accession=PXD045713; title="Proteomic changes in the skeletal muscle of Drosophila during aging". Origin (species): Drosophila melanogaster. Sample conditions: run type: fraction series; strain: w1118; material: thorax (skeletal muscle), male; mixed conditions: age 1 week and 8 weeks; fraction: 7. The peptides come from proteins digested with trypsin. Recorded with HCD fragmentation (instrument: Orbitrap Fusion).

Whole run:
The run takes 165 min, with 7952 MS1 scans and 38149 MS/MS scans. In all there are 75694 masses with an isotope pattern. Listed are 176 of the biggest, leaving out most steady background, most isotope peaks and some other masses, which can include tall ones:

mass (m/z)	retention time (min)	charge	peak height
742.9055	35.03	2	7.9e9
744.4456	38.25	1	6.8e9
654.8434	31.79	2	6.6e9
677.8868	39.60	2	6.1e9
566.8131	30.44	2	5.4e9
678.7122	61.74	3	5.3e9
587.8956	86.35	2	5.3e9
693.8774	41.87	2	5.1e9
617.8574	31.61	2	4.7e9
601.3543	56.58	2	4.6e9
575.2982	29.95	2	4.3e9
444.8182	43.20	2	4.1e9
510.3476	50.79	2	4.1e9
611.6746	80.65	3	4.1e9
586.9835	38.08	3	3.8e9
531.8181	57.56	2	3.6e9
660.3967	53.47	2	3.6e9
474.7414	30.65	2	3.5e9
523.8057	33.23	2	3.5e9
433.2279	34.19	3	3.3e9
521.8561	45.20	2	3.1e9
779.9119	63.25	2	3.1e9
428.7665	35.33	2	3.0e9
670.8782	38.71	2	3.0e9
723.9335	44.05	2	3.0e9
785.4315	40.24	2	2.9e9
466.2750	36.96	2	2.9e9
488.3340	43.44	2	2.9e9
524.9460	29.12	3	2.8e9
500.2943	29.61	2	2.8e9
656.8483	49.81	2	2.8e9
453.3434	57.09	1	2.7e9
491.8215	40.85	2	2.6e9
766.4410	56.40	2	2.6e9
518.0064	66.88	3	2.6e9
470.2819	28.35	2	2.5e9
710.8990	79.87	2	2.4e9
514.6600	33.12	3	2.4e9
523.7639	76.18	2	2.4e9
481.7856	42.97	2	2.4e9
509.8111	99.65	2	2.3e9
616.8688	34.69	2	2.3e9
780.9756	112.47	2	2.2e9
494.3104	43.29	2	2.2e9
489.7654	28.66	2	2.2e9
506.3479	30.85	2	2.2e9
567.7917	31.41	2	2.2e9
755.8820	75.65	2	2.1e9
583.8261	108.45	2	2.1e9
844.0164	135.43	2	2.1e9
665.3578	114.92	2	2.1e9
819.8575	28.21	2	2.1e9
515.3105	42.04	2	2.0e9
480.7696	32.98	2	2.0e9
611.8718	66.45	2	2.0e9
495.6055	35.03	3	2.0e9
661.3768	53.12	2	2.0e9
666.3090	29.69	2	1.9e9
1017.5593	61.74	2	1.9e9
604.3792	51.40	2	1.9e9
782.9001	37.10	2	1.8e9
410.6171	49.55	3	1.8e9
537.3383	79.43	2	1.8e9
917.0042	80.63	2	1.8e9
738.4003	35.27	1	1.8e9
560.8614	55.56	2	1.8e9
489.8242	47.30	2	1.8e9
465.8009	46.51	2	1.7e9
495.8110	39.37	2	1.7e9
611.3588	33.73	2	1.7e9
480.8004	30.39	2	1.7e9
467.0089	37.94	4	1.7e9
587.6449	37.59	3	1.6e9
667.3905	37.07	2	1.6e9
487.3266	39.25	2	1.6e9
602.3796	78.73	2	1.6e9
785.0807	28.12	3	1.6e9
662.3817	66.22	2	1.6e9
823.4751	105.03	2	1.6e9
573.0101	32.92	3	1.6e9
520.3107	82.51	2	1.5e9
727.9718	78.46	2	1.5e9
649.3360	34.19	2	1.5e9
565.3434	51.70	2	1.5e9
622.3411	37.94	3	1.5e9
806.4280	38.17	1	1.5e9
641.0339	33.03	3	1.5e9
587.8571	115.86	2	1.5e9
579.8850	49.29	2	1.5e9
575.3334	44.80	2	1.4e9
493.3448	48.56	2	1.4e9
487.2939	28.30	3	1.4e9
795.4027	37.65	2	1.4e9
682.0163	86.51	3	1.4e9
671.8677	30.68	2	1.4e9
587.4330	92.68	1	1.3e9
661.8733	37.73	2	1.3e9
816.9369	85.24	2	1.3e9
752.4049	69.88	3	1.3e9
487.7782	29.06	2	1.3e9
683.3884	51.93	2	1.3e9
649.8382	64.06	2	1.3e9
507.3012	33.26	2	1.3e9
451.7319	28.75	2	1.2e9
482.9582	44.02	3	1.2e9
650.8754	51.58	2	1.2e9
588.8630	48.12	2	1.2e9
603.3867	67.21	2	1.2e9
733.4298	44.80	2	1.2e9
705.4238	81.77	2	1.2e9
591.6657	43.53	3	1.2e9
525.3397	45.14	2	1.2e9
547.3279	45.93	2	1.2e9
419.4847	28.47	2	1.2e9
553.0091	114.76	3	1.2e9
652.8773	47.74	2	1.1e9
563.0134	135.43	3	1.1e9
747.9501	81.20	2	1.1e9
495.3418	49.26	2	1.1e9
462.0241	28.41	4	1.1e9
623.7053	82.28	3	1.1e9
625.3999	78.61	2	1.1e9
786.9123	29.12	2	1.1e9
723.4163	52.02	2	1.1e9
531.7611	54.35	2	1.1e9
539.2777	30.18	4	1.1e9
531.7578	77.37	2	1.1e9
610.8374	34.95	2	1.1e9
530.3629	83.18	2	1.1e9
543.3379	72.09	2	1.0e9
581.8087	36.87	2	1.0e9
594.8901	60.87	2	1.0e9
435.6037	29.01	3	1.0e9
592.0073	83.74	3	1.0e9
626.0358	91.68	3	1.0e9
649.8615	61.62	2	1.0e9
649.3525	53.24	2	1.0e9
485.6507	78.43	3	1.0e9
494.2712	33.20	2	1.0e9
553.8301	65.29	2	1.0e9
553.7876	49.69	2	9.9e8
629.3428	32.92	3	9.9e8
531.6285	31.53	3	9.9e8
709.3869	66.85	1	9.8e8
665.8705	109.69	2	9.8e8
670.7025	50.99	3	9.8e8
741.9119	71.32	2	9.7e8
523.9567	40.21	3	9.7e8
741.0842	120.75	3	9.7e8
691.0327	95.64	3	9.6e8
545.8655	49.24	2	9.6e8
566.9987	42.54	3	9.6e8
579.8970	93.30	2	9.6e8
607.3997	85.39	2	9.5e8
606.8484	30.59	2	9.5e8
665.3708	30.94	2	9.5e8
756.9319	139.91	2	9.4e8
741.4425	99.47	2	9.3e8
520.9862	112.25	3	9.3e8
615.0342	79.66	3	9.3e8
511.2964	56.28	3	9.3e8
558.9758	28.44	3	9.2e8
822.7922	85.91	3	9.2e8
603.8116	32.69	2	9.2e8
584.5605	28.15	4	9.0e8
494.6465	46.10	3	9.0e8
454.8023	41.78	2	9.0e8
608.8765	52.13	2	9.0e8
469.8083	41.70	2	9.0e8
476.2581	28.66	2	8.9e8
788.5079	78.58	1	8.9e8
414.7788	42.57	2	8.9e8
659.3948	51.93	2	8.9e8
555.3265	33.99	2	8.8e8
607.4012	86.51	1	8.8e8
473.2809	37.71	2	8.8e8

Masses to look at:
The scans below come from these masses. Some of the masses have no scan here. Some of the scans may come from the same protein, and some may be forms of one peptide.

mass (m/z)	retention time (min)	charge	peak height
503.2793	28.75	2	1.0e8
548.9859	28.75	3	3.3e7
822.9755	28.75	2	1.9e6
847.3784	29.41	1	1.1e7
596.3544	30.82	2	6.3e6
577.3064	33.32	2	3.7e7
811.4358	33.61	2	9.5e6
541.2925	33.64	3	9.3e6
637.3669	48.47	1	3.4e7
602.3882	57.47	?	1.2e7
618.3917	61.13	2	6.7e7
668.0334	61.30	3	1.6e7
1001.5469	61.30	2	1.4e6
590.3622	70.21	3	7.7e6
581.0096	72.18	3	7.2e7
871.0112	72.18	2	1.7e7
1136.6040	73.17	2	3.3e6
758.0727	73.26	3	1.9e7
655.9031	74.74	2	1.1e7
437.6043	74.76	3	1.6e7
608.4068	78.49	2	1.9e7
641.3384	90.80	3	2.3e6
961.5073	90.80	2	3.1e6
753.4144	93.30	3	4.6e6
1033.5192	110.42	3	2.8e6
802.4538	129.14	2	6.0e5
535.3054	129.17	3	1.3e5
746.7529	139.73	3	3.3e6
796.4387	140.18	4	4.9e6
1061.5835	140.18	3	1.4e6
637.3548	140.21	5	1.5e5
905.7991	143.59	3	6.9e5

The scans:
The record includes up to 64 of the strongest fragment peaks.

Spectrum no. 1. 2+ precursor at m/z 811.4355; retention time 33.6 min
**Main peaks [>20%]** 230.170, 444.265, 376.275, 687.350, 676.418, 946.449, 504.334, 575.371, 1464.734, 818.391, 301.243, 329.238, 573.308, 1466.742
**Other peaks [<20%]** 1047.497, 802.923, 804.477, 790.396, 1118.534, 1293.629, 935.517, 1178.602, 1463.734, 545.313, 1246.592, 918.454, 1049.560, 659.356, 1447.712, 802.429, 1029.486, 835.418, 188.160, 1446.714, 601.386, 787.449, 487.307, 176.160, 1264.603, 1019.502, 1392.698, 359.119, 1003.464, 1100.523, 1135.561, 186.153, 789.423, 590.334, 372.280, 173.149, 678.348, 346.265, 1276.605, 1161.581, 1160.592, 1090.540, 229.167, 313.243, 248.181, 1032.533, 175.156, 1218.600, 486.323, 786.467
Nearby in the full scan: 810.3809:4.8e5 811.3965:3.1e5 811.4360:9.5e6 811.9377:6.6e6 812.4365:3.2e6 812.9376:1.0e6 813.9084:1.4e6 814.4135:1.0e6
Annotated peaks: 376.275 is y1 +K[TMT6plex]; 504.334 is y2 +Q; 575.371 is y3 +A; 676.418 is y4 +T; 804.477 is y5 +Q; 935.517 is y6 +M; 1049.560 is y7 +N; 1178.602 is y8 +E; 1293.629 is y9 +D; 329.238 is b1 +[TMT6plex]-V; 444.265 is b2 +D; 573.308 is b3 +E; 687.350 is b4 +N; 818.391 is b5 +M; 946.449 is b6 +Q; 1047.497 is b7 +T; 1118.534 is b8 +A; 1246.592 is b9 +Q; 486.323 is y2-18; 487.307 is y2-17; 786.467 is y5-18; 787.449 is y5-17; 1032.533 is y7-17; 1160.592 is y8-18; 1161.581 is y8-17; 1276.605 is y9-17; 1029.486 is b7-18; 1100.523 is b8-18; 301.243 is a1; 545.313 is a3; 659.356 is a4; 790.396 is a5; 918.454 is a6; 1019.502 is a7; 1090.540 is a8; 1218.600 is a9; 802.429 is p-18(2+); 802.923 is p-17(2+); 359.119 is int. DEN; 230.170 is tag ion
Candidates:
#1 [TMT6plex]-VDENMQTAQK[TMT6plex] (99%)

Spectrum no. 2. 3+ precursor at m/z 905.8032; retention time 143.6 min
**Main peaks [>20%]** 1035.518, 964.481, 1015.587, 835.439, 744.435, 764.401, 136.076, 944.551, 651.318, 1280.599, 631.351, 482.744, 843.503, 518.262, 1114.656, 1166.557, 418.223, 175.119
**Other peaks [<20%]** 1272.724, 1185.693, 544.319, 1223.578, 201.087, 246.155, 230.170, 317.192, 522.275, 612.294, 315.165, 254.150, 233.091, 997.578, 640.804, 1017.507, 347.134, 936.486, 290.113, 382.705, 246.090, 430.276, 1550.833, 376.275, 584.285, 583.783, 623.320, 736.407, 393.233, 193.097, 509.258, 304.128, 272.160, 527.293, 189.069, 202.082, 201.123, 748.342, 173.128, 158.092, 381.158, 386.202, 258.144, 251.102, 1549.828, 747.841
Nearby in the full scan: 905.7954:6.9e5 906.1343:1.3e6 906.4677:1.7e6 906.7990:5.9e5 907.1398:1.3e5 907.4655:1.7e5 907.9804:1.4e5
Annotated peaks: 175.119 is y1 +R; 246.155 is y2 +A; 317.192 is y3 +A; 430.276 is y4 +I; 544.319 is y5 +N; 631.351 is y6 +S; 744.435 is y7 +I; 843.503 is y8 +V; 944.551 is y9 +T; 1015.587 is y10 +A; 1114.656 is y11 +V; 1185.693 is y12 +A; 1272.724 is y13 +S; 1549.828 is y16 +GGY; 393.233 is b1 +[TMT6plex]-Y; 522.275 is b2 +E; 651.318 is b3 +E; 764.401 is b4 +L; 835.439 is b5 +A; 964.481 is b6 +E; 1035.518 is b7 +A; 1166.557 is b8 +M; 1223.578 is b9 +G; 1280.599 is b10 +G; 158.092 is y1-17; 527.293 is y5-17; 997.578 is y10-18; 1017.507 is b7-18; 623.320 is a3; 736.407 is a4; 936.486 is a6; 173.128 is int. TV-28; 189.069 is int. MG; 201.087 is int. AE; 201.123 is int. TV; 202.082 is int. SN; 233.091 is int. YS-18; 246.090 is int. MGG; 251.102 is int. YS; 254.150 is int. VAT-18; 258.144 is int. SAV; 272.160 is int. VAT; 315.165 is int. ISN; 386.202 is int. SNIA; 136.076 is immonium Y; 230.170 is tag ion; 1550.833 is y16 isotope
Candidates:
#1 [TMT6plex]-YEELAEAMGGYSAVATVISNIAAR (99%)

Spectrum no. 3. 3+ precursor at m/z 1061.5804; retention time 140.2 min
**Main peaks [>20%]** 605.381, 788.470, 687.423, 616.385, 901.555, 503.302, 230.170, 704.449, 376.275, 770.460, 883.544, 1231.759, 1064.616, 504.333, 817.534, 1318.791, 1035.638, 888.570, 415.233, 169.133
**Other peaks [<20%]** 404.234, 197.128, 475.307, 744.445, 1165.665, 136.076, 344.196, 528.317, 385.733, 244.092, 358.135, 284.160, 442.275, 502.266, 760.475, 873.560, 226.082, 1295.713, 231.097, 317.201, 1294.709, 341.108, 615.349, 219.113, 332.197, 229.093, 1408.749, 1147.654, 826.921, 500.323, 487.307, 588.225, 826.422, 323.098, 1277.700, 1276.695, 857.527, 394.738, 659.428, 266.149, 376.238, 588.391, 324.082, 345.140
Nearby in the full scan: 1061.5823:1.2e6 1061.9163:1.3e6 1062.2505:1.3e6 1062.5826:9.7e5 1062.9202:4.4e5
Annotated peaks: 376.275 is y1 +K[TMT6plex]; 504.333 is y2 +Q; 605.381 is y3 +T; 704.449 is y4 +V; 817.534 is y5 +L; 888.570 is y6 +A; 1035.638 is y7 +F; 1231.759 is y9 +PV; 1318.791 is y10 +S; 317.201 is b1 +[TMT6plex]-S; 404.234 is b2 +S; 503.302 is b3 +V; 616.385 is b4 +L; 687.423 is b5 +A; 788.470 is b6 +T; 901.555 is b7 +L; 1064.616 is b8 +Y; 1165.665 is b9 +T; 1294.709 is b10 +E; 1408.749 is b11 +N; 487.307 is y2-17; 770.460 is b6-18; 883.544 is b7-18; 1147.654 is b9-18; 1276.695 is b10-18; 376.238 is a2; 475.307 is a3; 588.391 is a4; 659.428 is a5; 760.475 is a6; 873.560 is a7; 169.133 is int. PV-28; 197.128 is int. PV; 219.113 is int. FA; 226.082 is int. EN-18; 229.093 is int. NN; 231.097 is int. TE; 244.092 is int. EN; 266.149 is int. VSP-18; 284.160 is int. VSP; 332.197 is int. FAL; 344.196 is int. PVF; 345.140 is int. TEN; 358.135 is int. ENN; 415.233 is int. PVFA; 528.317 is int. PVFAL; 136.076 is immonium Y; 230.170 is tag ion; 1277.700 is b10-18 isotope; 1295.713 is b10 isotope
Candidates:
#1 [TMT6plex]-SSVLATLYTENNENVSPVFALVTQK[TMT6plex] (99%)

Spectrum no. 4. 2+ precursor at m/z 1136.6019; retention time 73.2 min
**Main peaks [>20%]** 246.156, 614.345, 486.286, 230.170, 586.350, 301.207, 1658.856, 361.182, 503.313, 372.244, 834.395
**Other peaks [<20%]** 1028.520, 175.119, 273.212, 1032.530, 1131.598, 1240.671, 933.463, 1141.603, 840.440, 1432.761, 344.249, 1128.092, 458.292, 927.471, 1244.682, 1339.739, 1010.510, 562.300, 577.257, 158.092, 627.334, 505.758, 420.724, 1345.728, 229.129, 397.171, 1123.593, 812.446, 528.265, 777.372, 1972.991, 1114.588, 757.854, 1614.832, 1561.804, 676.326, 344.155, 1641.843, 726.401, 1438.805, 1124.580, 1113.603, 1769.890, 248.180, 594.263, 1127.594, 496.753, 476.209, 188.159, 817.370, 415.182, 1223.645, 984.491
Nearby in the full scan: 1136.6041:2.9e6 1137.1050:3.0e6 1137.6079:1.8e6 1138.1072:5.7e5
Annotated peaks: 175.119 is y1 +R; 246.156 is y2 +A; 361.182 is y3 +D; 476.209 is y4 +D; 577.257 is y5 +T; 676.326 is y6 +V; 777.372 is y7 +T; 834.395 is y8 +G; 933.463 is y9 +V; 1032.530 is y10 +V; 1131.598 is y11 +V; 1244.682 is y12 +I; 1345.728 is y13 +T; 1432.761 is y14 +S; 1561.804 is y15 +E; 1658.856 is y16 +P; 301.207 is b1 +[TMT6plex]-A; 372.244 is b2 +A; 486.286 is b3 +N; 614.345 is b4 +Q; 840.440 is b6 +PE; 927.471 is b7 +S; 1028.520 is b8 +T; 1141.603 is b9 +I; 1240.671 is b10 +V; 1339.739 is b11 +V; 1438.805 is b12 +V; 158.092 is y1-17; 229.129 is y2-17; 344.155 is y3-17; 817.370 is y8-17; 1641.843 is y16-17; 1769.890 is y17-17; 1010.510 is b8-18; 1123.593 is b9-18; 1124.580 is b9-17; 1223.645 is b10-17; 273.212 is a1; 344.249 is a2; 458.292 is a3; 586.350 is a4; 812.446 is a6; 1113.603 is a9; 1127.594 is p-18(2+); 1128.092 is p-17(2+); 415.182 is int. PEST; 528.265 is int. PESTI; 627.334 is int. PESTIV; 230.170 is tag ion
Candidates:
#1 [TMT6plex]-AANQPESTIVVVGTVTDDAR (99%)

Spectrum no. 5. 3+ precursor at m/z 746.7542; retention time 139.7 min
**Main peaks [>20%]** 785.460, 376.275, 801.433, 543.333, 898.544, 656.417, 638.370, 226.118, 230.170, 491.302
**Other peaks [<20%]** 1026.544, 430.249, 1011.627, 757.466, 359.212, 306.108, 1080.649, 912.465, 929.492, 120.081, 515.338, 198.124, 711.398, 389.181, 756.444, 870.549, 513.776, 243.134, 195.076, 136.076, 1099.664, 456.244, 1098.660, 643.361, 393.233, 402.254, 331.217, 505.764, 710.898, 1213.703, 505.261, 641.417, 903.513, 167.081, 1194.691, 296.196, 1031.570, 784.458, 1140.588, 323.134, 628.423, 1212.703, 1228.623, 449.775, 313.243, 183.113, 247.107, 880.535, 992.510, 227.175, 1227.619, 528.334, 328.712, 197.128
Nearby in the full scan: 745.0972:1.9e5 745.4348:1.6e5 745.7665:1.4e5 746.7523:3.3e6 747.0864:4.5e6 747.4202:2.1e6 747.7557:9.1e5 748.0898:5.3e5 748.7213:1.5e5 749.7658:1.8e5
Annotated peaks: 376.275 is y1 +K[TMT6plex]; 491.302 is y2 +D; 638.370 is y3 +F; 801.433 is y4 +Y; 929.492 is y5 +Q; 1026.544 is y6 +P; 513.776 is y6(2+); 1140.588 is y7 +N; 1227.619 is y8 +S; 359.212 is b1 +[TMT6plex]-E; 430.249 is b2 +A; 543.333 is b3 +I; 656.417 is b4 +L; 785.460 is b5 +E; 898.544 is b6 +I; 1011.627 is b7 +L; 1098.660 is b8 +S; 1212.703 is b9 +N; 912.465 is y5-17; 456.244 is y5-18(2+); 505.261 is y6-17(2+); 880.535 is b6-18; 1080.649 is b8-18; 1194.691 is b9-18; 331.217 is a1; 402.254 is a2; 515.338 is a3; 628.423 is a4; 757.466 is a5; 870.549 is a6; 198.124 is int. PQ-28; 226.118 is int. PQ; 227.175 is int. IL; 243.134 is int. LE; 389.181 is int. PQY; 120.081 is immonium F; 136.076 is immonium Y; 230.170 is tag ion; 505.764 is y6-17(2+) isotope; 1099.664 is b8 isotope; 1213.703 is b9 isotope; 1228.623 is y8 isotope
Candidates:
#1 [TMT6plex]-EAILEILSNPQYFDK[TMT6plex] (99%)

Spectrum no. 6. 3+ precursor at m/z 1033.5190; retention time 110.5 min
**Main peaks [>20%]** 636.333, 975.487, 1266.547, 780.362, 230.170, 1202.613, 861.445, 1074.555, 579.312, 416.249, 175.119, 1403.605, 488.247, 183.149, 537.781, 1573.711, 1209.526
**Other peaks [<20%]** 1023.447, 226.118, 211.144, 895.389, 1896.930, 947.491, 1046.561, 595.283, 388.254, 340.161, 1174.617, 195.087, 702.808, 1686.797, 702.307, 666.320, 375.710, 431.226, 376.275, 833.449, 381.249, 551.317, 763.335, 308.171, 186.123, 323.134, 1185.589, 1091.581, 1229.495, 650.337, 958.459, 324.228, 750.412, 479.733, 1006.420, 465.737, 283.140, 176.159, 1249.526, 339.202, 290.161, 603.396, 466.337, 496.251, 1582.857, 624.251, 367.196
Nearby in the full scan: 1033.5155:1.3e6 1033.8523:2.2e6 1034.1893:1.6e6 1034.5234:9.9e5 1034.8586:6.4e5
Annotated peaks: 175.119 is y1 +R; 595.283 is y5; 666.320 is y6 +A; 780.362 is y7 +N; 895.389 is y8 +D; 1023.447 is y9 +Q; 1209.526 is y10 +W; 1266.547 is y11 +G; 1403.605 is y12 +H; 702.307 is y12(2+); 1573.711 is y14 +GL; 1686.797 is y15 +L; 1896.930 is y17 +PI; 416.249 is b1 +[TMT6plex]-W; 579.312 is b2 +Y; 636.333 is b3 +G; 861.445 is b5 +PQ; 975.487 is b6 +N; 1074.555 is b7 +V; 1202.613 is b8 +Q; 1582.857 is b12; 763.335 is y7-17; 1006.420 is y9-17; 1249.526 is y11-17; 958.459 is b6-17; 1185.589 is b8-17; 388.254 is a1; 551.317 is a2; 833.449 is a5; 947.491 is a6; 1046.561 is a7; 1174.617 is a8; 183.149 is int. PI-28; 195.087 is int. HG; 211.144 is int. PI; 226.118 is int. PQ; 283.140 is int. GPQ; 308.171 is int. GLH; 324.228 is int. PIL; 339.202 is int. QPI; 340.161 is int. PQN; 381.249 is int. PILG; 230.170 is tag ion; 702.808 is y12(2+) isotope
Candidates:
#1 [TMT6plex]-WYGPQNVQPILGLHGWQDNAGTFDR (99%)

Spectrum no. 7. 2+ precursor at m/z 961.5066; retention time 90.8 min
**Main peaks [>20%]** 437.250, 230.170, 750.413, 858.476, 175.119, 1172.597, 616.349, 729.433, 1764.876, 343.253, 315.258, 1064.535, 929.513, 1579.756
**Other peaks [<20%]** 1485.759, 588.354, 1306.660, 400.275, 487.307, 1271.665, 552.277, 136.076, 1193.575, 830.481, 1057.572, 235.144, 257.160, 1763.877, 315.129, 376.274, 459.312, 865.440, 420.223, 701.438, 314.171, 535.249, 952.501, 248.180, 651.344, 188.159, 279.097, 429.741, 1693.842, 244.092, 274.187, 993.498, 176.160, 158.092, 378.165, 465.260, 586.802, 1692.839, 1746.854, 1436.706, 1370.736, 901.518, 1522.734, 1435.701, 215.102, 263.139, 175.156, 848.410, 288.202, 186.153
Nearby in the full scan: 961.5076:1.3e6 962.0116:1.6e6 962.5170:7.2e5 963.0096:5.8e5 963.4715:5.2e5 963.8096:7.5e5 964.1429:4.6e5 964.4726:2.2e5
Annotated peaks: 175.119 is y1 +R; 274.187 is y2 +V; 437.250 is y3 +Y; 552.277 is y4 +D; 651.344 is y5 +V; 750.413 is y6 +V; 865.440 is y7 +D; 993.498 is y8 +Q; 1064.535 is y9 +A; 1193.575 is y10 +E; 1306.660 is y11 +L; 1435.701 is y12 +E; 1522.734 is y13 +S; 1579.756 is y14 +G; 343.253 is b1 +[TMT6plex]-L; 400.275 is b2 +G; 487.307 is b3 +S; 616.349 is b4 +E; 729.433 is b5 +L; 858.476 is b6 +E; 929.513 is b7 +A; 1057.572 is b8 +Q; 1172.597 is b9 +D; 1271.665 is b10 +V; 1370.736 is b11 +V; 1485.759 is b12 +D; 158.092 is y1-17; 257.160 is y2-17; 420.223 is y3-17; 535.249 is y4-17; 848.410 is y7-17; 315.258 is a1; 459.312 is a3; 588.354 is a4; 701.438 is a5; 830.481 is a6; 901.518 is a7; 952.501 is p-18(2+); 215.102 is int. DV; 235.144 is int. YV-28; 244.092 is int. QD; 263.139 is int. YV; 279.097 is int. DY; 314.171 is int. LEA; 315.129 is int. AQD; 378.165 is int. VDY; 136.076 is immonium Y; 230.170 is tag ion; 1436.706 is y12 isotope
Candidates:
#1 [TMT6plex]-LGSELEAQDVVDYVR (99%)

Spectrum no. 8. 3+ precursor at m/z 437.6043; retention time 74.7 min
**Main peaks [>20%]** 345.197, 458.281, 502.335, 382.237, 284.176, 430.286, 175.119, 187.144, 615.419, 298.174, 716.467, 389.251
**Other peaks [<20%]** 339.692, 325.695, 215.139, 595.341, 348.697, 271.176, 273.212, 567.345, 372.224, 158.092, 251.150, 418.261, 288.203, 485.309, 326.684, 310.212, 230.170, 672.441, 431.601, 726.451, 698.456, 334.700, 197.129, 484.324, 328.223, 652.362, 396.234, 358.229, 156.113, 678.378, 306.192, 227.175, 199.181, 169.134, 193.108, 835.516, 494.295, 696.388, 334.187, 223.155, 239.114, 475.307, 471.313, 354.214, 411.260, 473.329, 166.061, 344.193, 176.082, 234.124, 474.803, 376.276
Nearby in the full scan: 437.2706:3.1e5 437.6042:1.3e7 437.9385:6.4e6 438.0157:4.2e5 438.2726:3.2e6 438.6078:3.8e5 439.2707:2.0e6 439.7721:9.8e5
Annotated peaks: 175.119 is y1 +R; 288.203 is y2 +L; 389.251 is y3 +T; 502.335 is y4 +L; 615.419 is y5 +I; 716.467 is y6 +T; 345.197 is b1 +[TMT6plex]-D; 458.281 is b2 +L; 595.341 is b3 +H; 298.174 is b3(2+); 696.388 is b4 +T; 348.697 is b4(2+); 158.092 is y1-17; 271.176 is y2-17; 372.224 is y3-17; 484.324 is y4-18; 485.309 is y4-17; 698.456 is y6-18; 835.516 is y7-18; 418.261 is y7-18(2+); 474.803 is y8-18(2+); 678.378 is b4-18; 339.692 is b4-18(2+); 396.234 is b5-18(2+); 430.286 is a2; 567.345 is a3; 431.601 is p-18(3+); 187.144 is int. TI-28; 197.129 is int. TI-18; 199.181 is int. IL-28; 215.139 is int. TI; 223.155 is int. LH-28; 227.175 is int. IL; 239.114 is int. HT; 251.150 is int. LH; 310.212 is int. TIL-18; 328.223 is int. TIL; 230.170 is tag ion
Candidates:
#1 [TMT6plex]-DLHTILTLR (99%)

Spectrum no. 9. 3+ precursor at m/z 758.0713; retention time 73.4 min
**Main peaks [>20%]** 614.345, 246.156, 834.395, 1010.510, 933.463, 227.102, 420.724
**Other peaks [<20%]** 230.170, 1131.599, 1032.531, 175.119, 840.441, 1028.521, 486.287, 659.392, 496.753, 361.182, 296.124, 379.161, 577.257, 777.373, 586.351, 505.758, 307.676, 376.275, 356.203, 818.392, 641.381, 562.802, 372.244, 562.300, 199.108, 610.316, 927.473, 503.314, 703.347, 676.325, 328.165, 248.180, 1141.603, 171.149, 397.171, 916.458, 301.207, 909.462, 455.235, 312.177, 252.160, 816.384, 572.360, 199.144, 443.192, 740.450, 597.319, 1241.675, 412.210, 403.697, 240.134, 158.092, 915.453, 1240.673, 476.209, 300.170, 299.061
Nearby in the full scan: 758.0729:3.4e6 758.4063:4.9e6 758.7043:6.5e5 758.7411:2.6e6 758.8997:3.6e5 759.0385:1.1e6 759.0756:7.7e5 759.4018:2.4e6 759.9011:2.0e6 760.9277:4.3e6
The same neutral mass as scan 4, in a different charge state and at about the same time. The peaks in common include scan 4's y4, y5, y6, y7, y8, y9, y10 and y11.
Annotated peaks: 175.119 is y1 +R; 246.156 is y2 +A; 361.182 is y3 +D; 476.209 is y4 +D; 577.257 is y5 +T; 676.325 is y6 +V; 777.373 is y7 +T; 834.395 is y8 +G; 933.463 is y9 +V; 1032.531 is y10 +V; 1131.599 is y11 +V; 301.207 is b1 +[TMT6plex]-A; 372.244 is b2 +A; 486.287 is b3 +N; 614.345 is b4 +Q; 840.441 is b6 +PE; 927.473 is b7 +S; 1028.521 is b8 +T; 1141.603 is b9 +I; 1240.673 is b10 +V; 158.092 is y1-17; 816.384 is y8-18; 915.453 is y9-18; 597.319 is b4-17; 909.462 is b7-18; 1010.510 is b8-18; 586.351 is a4; 171.149 is int. VV-28; 199.108 is int. PE-28; 199.144 is int. VV; 227.102 is int. PE; 230.170 is tag ion; 1241.675 is b10 isotope
Candidates:
#1 [TMT6plex]-AANQPESTIVVVGTVTDDAR (99%)

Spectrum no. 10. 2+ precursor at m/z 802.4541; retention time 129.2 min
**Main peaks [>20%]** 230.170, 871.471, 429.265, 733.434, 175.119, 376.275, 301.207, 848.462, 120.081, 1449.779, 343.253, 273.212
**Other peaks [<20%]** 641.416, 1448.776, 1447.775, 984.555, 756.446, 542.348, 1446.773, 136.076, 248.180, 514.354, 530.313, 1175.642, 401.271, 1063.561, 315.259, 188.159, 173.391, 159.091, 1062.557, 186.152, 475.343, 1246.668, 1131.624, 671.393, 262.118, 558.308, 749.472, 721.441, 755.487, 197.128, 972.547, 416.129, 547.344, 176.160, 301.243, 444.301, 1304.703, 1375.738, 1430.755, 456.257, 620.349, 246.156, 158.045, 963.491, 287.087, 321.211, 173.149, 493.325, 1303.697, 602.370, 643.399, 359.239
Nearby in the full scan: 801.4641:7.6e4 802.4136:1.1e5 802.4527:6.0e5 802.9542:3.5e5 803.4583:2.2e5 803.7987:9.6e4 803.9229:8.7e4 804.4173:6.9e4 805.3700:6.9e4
Annotated peaks: 175.119 is y1 +R; 246.156 is y2 +A; 359.239 is y3 +L; 620.349 is y5 +FN; 733.434 is y6 +L; 848.462 is y7 +D; 963.491 is y8 +D; 1062.557 is y9 +V; 1175.642 is y10 +I; 1303.697 is y11 +Q; 301.207 is b1 +[TMT6plex]-A; 429.265 is b2 +Q; 542.348 is b3 +I; 641.416 is b4 +V; 756.446 is b5 +D; 871.471 is b6 +D; 984.555 is b7 +L; 1131.624 is b8 +F; 456.257 is y4-17; 273.212 is a1; 401.271 is a2; 514.354 is a3; 262.118 is int. FN; 120.081 is immonium F; 230.170 is tag ion; 1063.561 is y9 isotope
Candidates:
#1 [TMT6plex]-AQIVDDLFNLAR (99%)

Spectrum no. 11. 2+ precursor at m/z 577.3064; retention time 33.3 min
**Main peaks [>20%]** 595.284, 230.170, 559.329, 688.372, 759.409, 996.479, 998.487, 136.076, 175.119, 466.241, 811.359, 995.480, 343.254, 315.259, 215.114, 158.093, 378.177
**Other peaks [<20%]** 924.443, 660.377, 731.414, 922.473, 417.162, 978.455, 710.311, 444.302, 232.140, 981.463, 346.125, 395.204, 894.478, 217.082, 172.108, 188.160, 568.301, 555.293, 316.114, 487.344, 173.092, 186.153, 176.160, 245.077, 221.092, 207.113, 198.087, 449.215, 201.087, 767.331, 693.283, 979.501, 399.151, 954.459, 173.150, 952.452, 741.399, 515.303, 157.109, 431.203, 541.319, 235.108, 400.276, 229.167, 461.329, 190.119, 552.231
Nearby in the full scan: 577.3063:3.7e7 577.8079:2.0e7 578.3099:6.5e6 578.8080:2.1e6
Annotated peaks: 175.119 is y1 +R; 232.140 is y2 +G; 395.204 is y3 +Y; 466.241 is y4 +A; 595.284 is y5 +E; 710.311 is y6 +D; 811.359 is y7 +T; 343.254 is b1 +[TMT6plex]-I; 444.302 is b2 +T; 559.329 is b3 +D; 688.372 is b4 +E; 759.409 is b5 +A; 922.473 is b6 +Y; 979.501 is b7 +G; 157.109 is y1-18; 158.093 is y1-17; 215.114 is y2-17; 378.177 is y3-17; 449.215 is y4-17; 693.283 is y6-17; 541.319 is b3-18; 741.399 is b5-18; 315.259 is a1; 660.377 is a4; 731.414 is a5; 894.478 is a6; 568.301 is p-18(2+); 173.092 is int. EA-28; 201.087 is int. EA; 207.113 is int. AY-28; 217.082 is int. TD; 221.092 is int. YG; 235.108 is int. AY; 245.077 is int. DE; 316.114 is int. DEA; 346.125 is int. TDE; 417.162 is int. TDEA; 136.076 is immonium Y; 230.170 is tag ion
Candidates:
#1 [TMT6plex]-ITDEAYGR (99%)

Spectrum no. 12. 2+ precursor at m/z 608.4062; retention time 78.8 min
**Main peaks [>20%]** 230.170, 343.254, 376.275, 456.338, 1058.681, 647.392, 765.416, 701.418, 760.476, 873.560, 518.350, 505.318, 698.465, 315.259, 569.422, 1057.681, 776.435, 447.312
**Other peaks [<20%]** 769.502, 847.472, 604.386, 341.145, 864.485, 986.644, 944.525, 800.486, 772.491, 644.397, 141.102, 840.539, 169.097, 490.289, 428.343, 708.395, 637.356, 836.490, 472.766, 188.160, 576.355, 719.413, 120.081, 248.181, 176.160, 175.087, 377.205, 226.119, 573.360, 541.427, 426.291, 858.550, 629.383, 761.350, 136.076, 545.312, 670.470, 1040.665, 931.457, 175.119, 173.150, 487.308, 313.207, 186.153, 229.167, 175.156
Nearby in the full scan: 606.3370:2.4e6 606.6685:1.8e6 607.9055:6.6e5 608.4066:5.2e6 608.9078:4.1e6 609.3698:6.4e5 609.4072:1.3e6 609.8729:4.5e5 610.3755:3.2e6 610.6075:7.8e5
Annotated peaks: 376.275 is y1 +K[TMT6plex]; 447.312 is y2 +A; 518.350 is y3 +A; 647.392 is y4 +E; 760.476 is y5 +I; 873.560 is y6 +L; 343.254 is b1 +[TMT6plex]-L; 456.338 is b2 +L; 569.422 is b3 +I; 698.465 is b4 +E; 769.502 is b5 +A; 840.539 is b6 +A; 629.383 is y4-18; 315.259 is a1; 428.343 is a2; 541.427 is a3; 670.470 is a4; 230.170 is tag ion
Candidates:
#1 [TMT6plex]-LLIEAAK[TMT6plex] (50%)
#2 [TMT6plex]-ILLEAAK[TMT6plex] (50%)
I/L variants: identical fragment masses.

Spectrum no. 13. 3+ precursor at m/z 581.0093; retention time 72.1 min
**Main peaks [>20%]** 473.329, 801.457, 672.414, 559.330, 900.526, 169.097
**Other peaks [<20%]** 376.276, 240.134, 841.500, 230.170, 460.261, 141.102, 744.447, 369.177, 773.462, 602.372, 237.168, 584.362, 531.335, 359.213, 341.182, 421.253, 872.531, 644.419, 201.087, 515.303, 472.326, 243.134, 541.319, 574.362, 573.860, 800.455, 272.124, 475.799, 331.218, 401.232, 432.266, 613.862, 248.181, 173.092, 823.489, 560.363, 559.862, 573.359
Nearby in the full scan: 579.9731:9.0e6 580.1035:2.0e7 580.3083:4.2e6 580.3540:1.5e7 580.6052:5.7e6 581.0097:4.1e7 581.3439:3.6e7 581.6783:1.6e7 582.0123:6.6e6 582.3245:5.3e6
Annotated peaks: 376.276 is y1 +K[TMT6plex]; 473.329 is y2 +P; 237.168 is y2(2+); 602.372 is y3 +E; 744.447 is y5 +AA; 841.500 is y6 +P; 421.253 is y6(2+); 359.213 is b1 +[TMT6plex]-E; 460.261 is b2 +T; 559.330 is b3 +V; 672.414 is b4 +L; 801.457 is b5 +E; 900.526 is b6 +V; 584.362 is y3-18; 823.489 is y6-18; 541.319 is b3-18; 331.218 is a1; 432.266 is a2; 531.335 is a3; 644.419 is a4; 773.462 is a5; 872.531 is a6; 141.102 is int. PA-28; 169.097 is int. PA; 173.092 is int. AE-28; 201.087 is int. AE; 240.134 is int. PAA; 243.134 is int. LE; 272.124 is int. AAE; 369.177 is int. PAAE; 230.170 is tag ion
Candidates:
#1 [TMT6plex]-ETVLEVPAAEPK[TMT6plex] (99%)

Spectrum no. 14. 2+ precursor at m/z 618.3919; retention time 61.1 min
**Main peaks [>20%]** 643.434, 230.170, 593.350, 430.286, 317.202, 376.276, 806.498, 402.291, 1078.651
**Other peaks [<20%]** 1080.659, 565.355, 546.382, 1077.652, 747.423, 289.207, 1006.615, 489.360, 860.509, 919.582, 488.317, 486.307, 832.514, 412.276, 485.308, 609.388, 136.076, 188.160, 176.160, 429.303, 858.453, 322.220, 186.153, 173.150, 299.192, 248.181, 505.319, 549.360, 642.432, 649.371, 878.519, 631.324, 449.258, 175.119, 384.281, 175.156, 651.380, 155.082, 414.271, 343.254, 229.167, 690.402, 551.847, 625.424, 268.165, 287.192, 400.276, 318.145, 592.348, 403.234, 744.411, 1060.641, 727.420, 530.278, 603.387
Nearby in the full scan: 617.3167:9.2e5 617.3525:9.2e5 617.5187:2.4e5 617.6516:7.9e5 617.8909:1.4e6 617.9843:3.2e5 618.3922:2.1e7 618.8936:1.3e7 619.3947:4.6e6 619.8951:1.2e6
Annotated peaks: 376.276 is y1 +K[TMT6plex]; 489.360 is y2 +I; 546.382 is y3 +G; 643.434 is y4 +P; 322.220 is y4(2+); 806.498 is y5 +Y; 919.582 is y6 +I; 317.202 is b1 +[TMT6plex]-S; 430.286 is b2 +I; 593.350 is b3 +Y; 690.402 is b4 +P; 747.423 is b5 +G; 860.509 is b6 +I; 625.424 is y4-18; 412.276 is b2-18; 289.207 is a1; 402.291 is a2; 565.355 is a3; 832.514 is a6; 609.388 is p-18(2+); 155.082 is int. PG; 268.165 is int. PGI; 318.145 is int. YPG; 136.076 is immonium Y; 230.170 is tag ion
Candidates:
#1 [TMT6plex]-SIYPGIK[TMT6plex] (99%)

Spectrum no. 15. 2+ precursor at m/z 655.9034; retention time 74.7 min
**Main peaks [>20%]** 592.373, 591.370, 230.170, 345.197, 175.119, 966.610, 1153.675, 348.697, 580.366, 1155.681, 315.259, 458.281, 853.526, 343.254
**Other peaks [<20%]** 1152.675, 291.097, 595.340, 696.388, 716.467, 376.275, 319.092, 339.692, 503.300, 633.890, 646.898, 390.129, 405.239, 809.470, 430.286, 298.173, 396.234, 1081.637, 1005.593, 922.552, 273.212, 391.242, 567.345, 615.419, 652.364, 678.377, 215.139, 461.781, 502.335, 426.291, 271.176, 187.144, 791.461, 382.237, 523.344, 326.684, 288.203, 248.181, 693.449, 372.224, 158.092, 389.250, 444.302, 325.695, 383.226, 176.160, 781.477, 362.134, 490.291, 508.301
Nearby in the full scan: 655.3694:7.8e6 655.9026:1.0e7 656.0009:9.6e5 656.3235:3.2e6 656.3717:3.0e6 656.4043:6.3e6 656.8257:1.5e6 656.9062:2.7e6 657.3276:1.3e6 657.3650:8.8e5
Same neutral mass as scan 8, in a different charge state and at about the same time. Recurring here: that scan's b4, b4(2+), y1, y2, y3, y4, y5 and y6.
Annotated peaks: 175.119 is y1 +R; 288.203 is y2 +L; 389.250 is y3 +T; 502.335 is y4 +L; 615.419 is y5 +I; 716.467 is y6 +T; 853.526 is y7 +H; 966.610 is y8 +L; 345.197 is b1 +[TMT6plex]-D; 458.281 is b2 +L; 595.340 is b3 +H; 696.388 is b4 +T; 348.697 is b4(2+); 809.470 is b5 +I; 405.239 is b5(2+); 922.552 is b6 +L; 461.781 is b6(2+); 158.092 is y1-17; 271.176 is y2-17; 372.224 is y3-17; 678.377 is b4-18; 339.692 is b4-18(2+); 791.461 is b5-18; 396.234 is b5-18(2+); 1005.593 is b7-18; 503.300 is b7-18(2+); 430.286 is a2; 567.345 is a3; 781.477 is a5; 646.898 is p-18(2+); 187.144 is int. TI-28; 215.139 is int. TI; 230.170 is tag ion
Candidates:
#1 [TMT6plex]-DLHTILTLR (99%)

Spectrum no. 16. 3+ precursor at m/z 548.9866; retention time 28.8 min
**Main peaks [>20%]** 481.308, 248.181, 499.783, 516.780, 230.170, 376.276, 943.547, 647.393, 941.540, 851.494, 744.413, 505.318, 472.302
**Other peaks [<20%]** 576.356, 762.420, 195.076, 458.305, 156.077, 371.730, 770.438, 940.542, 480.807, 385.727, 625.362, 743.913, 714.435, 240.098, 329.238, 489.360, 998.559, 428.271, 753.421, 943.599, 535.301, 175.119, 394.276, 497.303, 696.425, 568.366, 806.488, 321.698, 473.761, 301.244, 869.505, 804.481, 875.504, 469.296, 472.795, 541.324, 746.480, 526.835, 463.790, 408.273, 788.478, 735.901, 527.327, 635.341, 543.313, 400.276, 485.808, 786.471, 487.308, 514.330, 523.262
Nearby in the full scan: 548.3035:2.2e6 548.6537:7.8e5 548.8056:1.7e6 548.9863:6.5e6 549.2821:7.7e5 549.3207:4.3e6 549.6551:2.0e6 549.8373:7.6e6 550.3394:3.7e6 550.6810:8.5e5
Annotated peaks: 376.276 is y1 +K[TMT6plex]; 505.318 is y2 +E; 576.356 is y3 +A; 647.393 is y4 +A; 762.420 is y5 +D; 875.504 is y6 +L; 514.330 is b2 +[TMT6plex]-RQ; 321.698 is b3(2+) +Q; 385.727 is b4(2+) +Q; 998.559 is b6 +LD; 499.783 is b6(2+); 535.301 is b7(2+) +A; 635.341 is b9(2+) +AE; 487.308 is y2-18; 744.413 is y5-18; 497.303 is b2-17; 625.362 is b3-17; 753.421 is b4-17; 543.313 is p-17(3+); 230.170 is tag ion
Candidates:
#1 [TMT6plex]-RQQQLDAAEK[TMT6plex] (99%)

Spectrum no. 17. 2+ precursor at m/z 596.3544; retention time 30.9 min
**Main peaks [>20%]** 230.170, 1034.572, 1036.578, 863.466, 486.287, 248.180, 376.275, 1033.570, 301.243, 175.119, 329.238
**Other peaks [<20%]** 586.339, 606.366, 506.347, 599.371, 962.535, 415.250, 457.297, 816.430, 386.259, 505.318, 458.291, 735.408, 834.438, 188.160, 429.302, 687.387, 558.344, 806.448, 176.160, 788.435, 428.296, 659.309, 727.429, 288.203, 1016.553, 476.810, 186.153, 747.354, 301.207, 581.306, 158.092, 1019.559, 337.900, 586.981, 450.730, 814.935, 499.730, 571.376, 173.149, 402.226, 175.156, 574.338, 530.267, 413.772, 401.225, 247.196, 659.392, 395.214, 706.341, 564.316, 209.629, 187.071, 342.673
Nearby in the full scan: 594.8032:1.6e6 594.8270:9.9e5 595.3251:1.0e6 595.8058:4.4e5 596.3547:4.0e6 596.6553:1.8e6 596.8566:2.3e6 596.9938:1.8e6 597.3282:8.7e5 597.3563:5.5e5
Annotated peaks: 376.275 is y1 +K[TMT6plex]; 505.318 is y2 +E; 606.366 is y3 +T; 735.408 is y4 +E; 806.448 is y5 +A; 863.466 is y6 +G; 329.238 is b1 +[TMT6plex]-V; 386.259 is b2 +G; 457.297 is b3 +A; 586.339 is b4 +E; 687.387 is b5 +T; 816.430 is b6 +E; 788.435 is y5-18; 395.214 is y5-17(2+); 301.243 is a1; 429.302 is a3; 558.344 is a4; 659.392 is a5; 230.170 is tag ion
Candidates:
#1 [TMT6plex]-VGAETEK[TMT6plex] (99%)

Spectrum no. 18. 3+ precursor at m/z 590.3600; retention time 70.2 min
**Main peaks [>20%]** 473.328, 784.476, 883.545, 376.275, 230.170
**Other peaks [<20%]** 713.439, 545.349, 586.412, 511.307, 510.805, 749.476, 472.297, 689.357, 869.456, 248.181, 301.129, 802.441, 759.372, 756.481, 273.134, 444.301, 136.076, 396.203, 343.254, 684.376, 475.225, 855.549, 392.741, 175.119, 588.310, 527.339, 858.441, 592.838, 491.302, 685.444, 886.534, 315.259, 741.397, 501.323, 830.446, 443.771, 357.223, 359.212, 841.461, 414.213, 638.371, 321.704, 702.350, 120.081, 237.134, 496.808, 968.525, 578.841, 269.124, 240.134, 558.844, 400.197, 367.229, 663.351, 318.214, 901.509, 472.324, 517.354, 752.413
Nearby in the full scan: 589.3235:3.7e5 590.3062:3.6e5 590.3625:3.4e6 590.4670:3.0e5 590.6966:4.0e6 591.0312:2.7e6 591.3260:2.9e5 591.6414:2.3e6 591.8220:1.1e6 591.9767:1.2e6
Annotated peaks: 376.275 is y1 +K[TMT6plex]; 473.328 is y2 +P; 586.412 is y3 +I; 749.476 is y4 +Y; 886.534 is y5 +H; 443.771 is y5(2+); 343.254 is b1 +[TMT6plex]-L; 444.301 is b2 +T; 545.349 is b3 +T; 713.439 is b5 +PA; 784.476 is b6 +A; 883.545 is b7 +V; 510.805 is b8(2+) +H; 527.339 is b3-18; 315.259 is a1; 517.354 is a3; 685.444 is a5; 756.481 is a6; 855.549 is a7; 237.134 is int. VH; 240.134 is int. PAA; 273.134 is int. HY-28; 301.129 is int. HY; 400.197 is int. VHY; 414.213 is int. HYI; 136.076 is immonium Y; 230.170 is tag ion; 511.307 is b8(2+) isotope
Candidates:
#1 [TMT6plex]-LTTPAAVHYIPK[TMT6plex] (99%)

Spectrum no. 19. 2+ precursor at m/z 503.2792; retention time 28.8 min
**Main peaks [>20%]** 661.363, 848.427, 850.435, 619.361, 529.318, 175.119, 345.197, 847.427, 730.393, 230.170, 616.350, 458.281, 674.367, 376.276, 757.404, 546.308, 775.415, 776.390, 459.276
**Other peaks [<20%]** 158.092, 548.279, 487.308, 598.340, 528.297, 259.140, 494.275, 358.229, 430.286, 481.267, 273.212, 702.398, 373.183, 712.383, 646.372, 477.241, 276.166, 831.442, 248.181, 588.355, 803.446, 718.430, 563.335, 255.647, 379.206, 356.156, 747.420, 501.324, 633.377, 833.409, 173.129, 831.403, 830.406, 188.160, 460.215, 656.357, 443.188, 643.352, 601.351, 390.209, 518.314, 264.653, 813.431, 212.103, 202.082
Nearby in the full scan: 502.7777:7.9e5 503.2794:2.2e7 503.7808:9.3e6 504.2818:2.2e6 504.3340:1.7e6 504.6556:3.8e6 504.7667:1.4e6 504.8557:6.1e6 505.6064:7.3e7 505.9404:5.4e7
Annotated peaks: 175.119 is y1 +R; 276.166 is y2 +T; 390.209 is y3 +N; 477.241 is y4 +S; 548.279 is y5 +A; 661.363 is y6 +L; 345.197 is b1 +[TMT6plex]-D; 458.281 is b2 +L; 529.318 is b3 +A; 616.350 is b4 +S; 730.393 is b5 +N; 831.442 is b6 +T; 158.092 is y1-17; 259.140 is y2-17; 373.183 is y3-17; 460.215 is y4-17; 643.352 is y6-18; 598.340 is b4-18; 712.383 is b5-18; 813.431 is b6-18; 430.286 is a2; 501.324 is a3; 588.355 is a4; 702.398 is a5; 803.446 is a6; 494.275 is p-18(2+); 202.082 is int. SN; 230.170 is tag ion
Candidates:
#1 [TMT6plex]-DLASNTR (99%)

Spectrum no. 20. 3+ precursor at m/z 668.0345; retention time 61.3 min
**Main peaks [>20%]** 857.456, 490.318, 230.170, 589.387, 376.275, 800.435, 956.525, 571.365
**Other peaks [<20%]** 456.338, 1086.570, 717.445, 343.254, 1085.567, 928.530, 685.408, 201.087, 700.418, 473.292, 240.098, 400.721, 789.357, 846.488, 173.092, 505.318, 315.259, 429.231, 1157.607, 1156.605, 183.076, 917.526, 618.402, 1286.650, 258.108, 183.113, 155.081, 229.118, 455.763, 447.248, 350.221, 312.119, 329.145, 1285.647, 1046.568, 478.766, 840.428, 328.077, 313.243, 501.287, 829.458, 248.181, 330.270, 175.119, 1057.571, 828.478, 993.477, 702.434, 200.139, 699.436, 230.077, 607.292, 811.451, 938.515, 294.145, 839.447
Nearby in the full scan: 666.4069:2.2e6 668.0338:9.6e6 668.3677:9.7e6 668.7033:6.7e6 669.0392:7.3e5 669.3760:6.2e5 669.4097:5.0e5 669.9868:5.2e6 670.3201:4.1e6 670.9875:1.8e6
Annotated peaks: 376.275 is y1 +K[TMT6plex]; 490.318 is y2 +N; 589.387 is y3 +V; 717.445 is y4 +Q; 846.488 is y5 +E; 917.526 is y6 +A; 1046.568 is y7 +E; 343.254 is b1 +[TMT6plex]-L; 456.338 is b2 +L; 571.365 is b3 +D; 685.408 is b4 +N; 800.435 is b5 +D; 857.456 is b6 +G; 956.525 is b7 +V; 1085.567 is b8 +E; 1156.605 is b9 +A; 1285.647 is b10 +E; 473.292 is y2-17; 699.436 is y4-18; 700.418 is y4-17; 828.478 is y5-18; 829.458 is y5-17; 839.447 is b6-18; 840.428 is b6-17; 938.515 is b7-18; 315.259 is a1; 928.530 is a7; 1057.571 is a8; 173.092 is int. EA-28; 183.076 is int. EA-18; 201.087 is int. EA; 229.118 is int. LD; 230.077 is int. DN; 240.098 is int. EQ-18; 258.108 is int. EQ; 329.145 is int. AEQ; 230.170 is tag ion; 1086.570 is b8 isotope; 1157.607 is b9 isotope; 1286.650 is b10 isotope
Candidates:
#1 [TMT6plex]-LLDNDGVEAEQVNK[TMT6plex] (99%)

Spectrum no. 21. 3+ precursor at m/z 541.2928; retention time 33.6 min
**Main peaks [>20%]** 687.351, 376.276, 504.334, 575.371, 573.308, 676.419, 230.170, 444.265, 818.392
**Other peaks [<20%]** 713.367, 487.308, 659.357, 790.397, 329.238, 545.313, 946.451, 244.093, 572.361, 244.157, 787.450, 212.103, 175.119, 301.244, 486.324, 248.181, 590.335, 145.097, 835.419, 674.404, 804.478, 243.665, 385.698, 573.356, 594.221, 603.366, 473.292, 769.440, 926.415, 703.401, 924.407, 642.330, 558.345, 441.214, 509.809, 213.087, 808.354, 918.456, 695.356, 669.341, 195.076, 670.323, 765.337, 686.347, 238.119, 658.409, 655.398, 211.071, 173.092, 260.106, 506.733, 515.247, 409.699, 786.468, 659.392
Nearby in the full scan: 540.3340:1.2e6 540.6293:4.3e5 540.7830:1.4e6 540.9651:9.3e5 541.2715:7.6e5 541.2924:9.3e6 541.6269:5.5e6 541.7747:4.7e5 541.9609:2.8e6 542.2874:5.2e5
The same neutral mass as scan 1, at another charge and at about the same time. Shared peaks include scan 1's b4, b5, b6, y1, y2, y3, y4 and y5.
Annotated peaks: 376.276 is y1 +K[TMT6plex]; 504.334 is y2 +Q; 575.371 is y3 +A; 676.419 is y4 +T; 804.478 is y5 +Q; 329.238 is b1 +[TMT6plex]-V; 444.265 is b2 +D; 573.308 is b3 +E; 687.351 is b4 +N; 818.392 is b5 +M; 946.451 is b6 +Q; 486.324 is y2-18; 487.308 is y2-17; 244.157 is y2-17(2+); 558.345 is y3-17; 658.409 is y4-18; 659.392 is y4-17; 786.468 is y5-18; 787.450 is y5-17; 669.341 is b4-18; 670.323 is b4-17; 301.244 is a1; 545.313 is a3; 659.357 is a4; 790.397 is a5; 918.456 is a6; 145.097 is int. TA-28; 173.092 is int. TA; 244.093 is int. EN; 260.106 is int. MQ; 230.170 is tag ion
Candidates:
#1 [TMT6plex]-VDENMQTAQK[TMT6plex] (99%)

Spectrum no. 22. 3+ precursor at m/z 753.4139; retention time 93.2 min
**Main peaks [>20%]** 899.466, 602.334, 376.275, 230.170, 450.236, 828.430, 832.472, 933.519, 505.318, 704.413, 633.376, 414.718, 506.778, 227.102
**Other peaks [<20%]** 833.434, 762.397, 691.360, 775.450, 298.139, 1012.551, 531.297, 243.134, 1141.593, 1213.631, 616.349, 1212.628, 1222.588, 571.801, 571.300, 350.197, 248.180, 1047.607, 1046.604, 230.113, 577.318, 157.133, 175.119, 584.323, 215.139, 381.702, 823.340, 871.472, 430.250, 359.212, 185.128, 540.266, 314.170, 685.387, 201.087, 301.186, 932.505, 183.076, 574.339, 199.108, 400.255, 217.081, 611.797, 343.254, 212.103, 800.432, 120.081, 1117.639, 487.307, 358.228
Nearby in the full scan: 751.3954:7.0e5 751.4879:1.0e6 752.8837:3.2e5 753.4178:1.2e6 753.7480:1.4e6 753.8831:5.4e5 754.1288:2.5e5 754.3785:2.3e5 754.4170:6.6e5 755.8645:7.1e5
Annotated peaks: 376.275 is y1 +K[TMT6plex]; 505.318 is y2 +E; 633.376 is y3 +Q; 704.413 is y4 +A; 775.450 is y5 +A; 832.472 is y6 +G; 933.519 is y7 +T; 1046.604 is y8 +I; 1117.639 is y9 +A; 359.212 is b1 +[TMT6plex]-E; 430.250 is b2 +A; 531.297 is b3 +T; 602.334 is b4 +A; 828.430 is b6 +PE; 899.466 is b7 +A; 1012.551 is b8 +I; 1141.593 is b9 +E; 1212.628 is b10 +A; 487.307 is y2-18; 616.349 is y3-17; 584.323 is b4-18; 574.339 is a4; 800.432 is a6; 871.472 is a7; 157.133 is int. AI-28; 183.076 is int. EA-18; 185.128 is int. AI; 199.108 is int. PE-28; 201.087 is int. EA; 212.103 is int. TGA-18; 215.139 is int. IT; 227.102 is int. PE; 230.113 is int. TGA; 243.134 is int. IE; 298.139 is int. APE; 314.170 is int. EAI; 540.266 is int. PEAIE; 230.170 is tag ion; 1047.607 is y8 isotope; 1213.631 is b10 isotope
Candidates:
#1 [TMT6plex]-EATAPEAIEAITGAAQEK[TMT6plex] (99%)

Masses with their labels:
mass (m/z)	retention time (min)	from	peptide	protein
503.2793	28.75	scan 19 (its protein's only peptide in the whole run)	[TMT6plex]-DLASNTR	Nepl21 (rests on one peptide)
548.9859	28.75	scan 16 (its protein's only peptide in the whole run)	[TMT6plex]-RQQQLDAAEK[TMT6plex]	GH02734p (B9EQT3) (rests on one peptide)
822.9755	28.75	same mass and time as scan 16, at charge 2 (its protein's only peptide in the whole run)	[TMT6plex]-RQQQLDAAEK[TMT6plex]	GH02734p (B9EQT3) (rests on one peptide)
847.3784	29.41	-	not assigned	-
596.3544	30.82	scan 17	[TMT6plex]-VGAETEK[TMT6plex]	Uba1
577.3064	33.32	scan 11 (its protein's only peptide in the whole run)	[TMT6plex]-ITDEAYGR	deltaCOP (rests on one peptide)
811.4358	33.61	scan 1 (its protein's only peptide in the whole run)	[TMT6plex]-VDENMQTAQK[TMT6plex]	Gclc (rests on one peptide)
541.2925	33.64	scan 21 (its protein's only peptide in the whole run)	[TMT6plex]-VDENMQTAQK[TMT6plex]	Gclc (rests on one peptide)
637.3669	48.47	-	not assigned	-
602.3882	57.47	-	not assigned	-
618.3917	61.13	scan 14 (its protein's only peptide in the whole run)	[TMT6plex]-SIYPGIK[TMT6plex]	MICU1 (rests on one peptide)
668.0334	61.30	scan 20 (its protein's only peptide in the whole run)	[TMT6plex]-LLDNDGVEAEQVNK[TMT6plex]	Not3 (rests on one peptide)
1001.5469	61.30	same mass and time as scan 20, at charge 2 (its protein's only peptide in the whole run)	[TMT6plex]-LLDNDGVEAEQVNK[TMT6plex]	Not3 (rests on one peptide)
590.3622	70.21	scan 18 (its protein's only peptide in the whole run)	[TMT6plex]-LTTPAAVHYIPK[TMT6plex]	mRpL28 (rests on one peptide)
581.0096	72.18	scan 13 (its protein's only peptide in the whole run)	[TMT6plex]-ETVLEVPAAEPK[TMT6plex]	LD45254p (Q9V9U3) (rests on one peptide)
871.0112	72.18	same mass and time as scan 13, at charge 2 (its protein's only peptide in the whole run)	[TMT6plex]-ETVLEVPAAEPK[TMT6plex]	LD45254p (Q9V9U3) (rests on one peptide)
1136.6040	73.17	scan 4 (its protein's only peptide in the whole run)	[TMT6plex]-AANQPESTIVVVGTVTDDAR	RpL18 (rests on one peptide)
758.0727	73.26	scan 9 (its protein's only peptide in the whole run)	[TMT6plex]-AANQPESTIVVVGTVTDDAR	RpL18 (rests on one peptide)
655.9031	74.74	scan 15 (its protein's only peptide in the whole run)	[TMT6plex]-DLHTILTLR	TrpRS (rests on one peptide)
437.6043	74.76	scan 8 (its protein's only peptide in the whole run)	[TMT6plex]-DLHTILTLR	TrpRS (rests on one peptide)
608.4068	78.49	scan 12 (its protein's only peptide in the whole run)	[TMT6plex]-LLIEAAK[TMT6plex] (I or L uncertain)	SD03870p (Q9VJ61) (rests on one peptide)
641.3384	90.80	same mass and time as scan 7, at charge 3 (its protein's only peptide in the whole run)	[TMT6plex]-LGSELEAQDVVDYVR	Acsx1R (rests on one peptide)
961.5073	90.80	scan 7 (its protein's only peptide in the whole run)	[TMT6plex]-LGSELEAQDVVDYVR	Acsx1R (rests on one peptide)
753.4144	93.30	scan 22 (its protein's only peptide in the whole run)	[TMT6plex]-EATAPEAIEAITGAAQEK[TMT6plex]	Mitochondrial inner membrane protease ATP23 (Q9VJD0) (rests on one peptide)
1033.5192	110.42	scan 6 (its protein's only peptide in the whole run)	[TMT6plex]-WYGPQNVQPILGLHGWQDNAGTFDR	LD40450p (Q9VP51) (rests on one peptide)
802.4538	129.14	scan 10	[TMT6plex]-AQIVDDLFNLAR	Aminopeptidase (Q8IN25)
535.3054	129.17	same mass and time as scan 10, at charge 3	[TMT6plex]-AQIVDDLFNLAR	Aminopeptidase (Q8IN25)
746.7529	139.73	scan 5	[TMT6plex]-EAILEILSNPQYFDK[TMT6plex]	Ugt37A2
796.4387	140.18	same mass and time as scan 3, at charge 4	[TMT6plex]-SSVLATLYTENNENVSPVFALVTQK[TMT6plex]	Aminopeptidase (Q8IN25)
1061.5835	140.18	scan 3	[TMT6plex]-SSVLATLYTENNENVSPVFALVTQK[TMT6plex]	Aminopeptidase (Q8IN25)
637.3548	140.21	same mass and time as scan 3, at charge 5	[TMT6plex]-SSVLATLYTENNENVSPVFALVTQK[TMT6plex]	Aminopeptidase (Q8IN25)
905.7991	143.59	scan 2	[TMT6plex]-YEELAEAMGGYSAVATVISNIAAR	Aminopeptidase (Q8IN25)

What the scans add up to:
- Scans 2, 3 and 10: 3 peptides of Aminopeptidase (Dmel\CG31198, Q8IN25). These scans cover residues 622-633 and 810-858 of its 940 residues.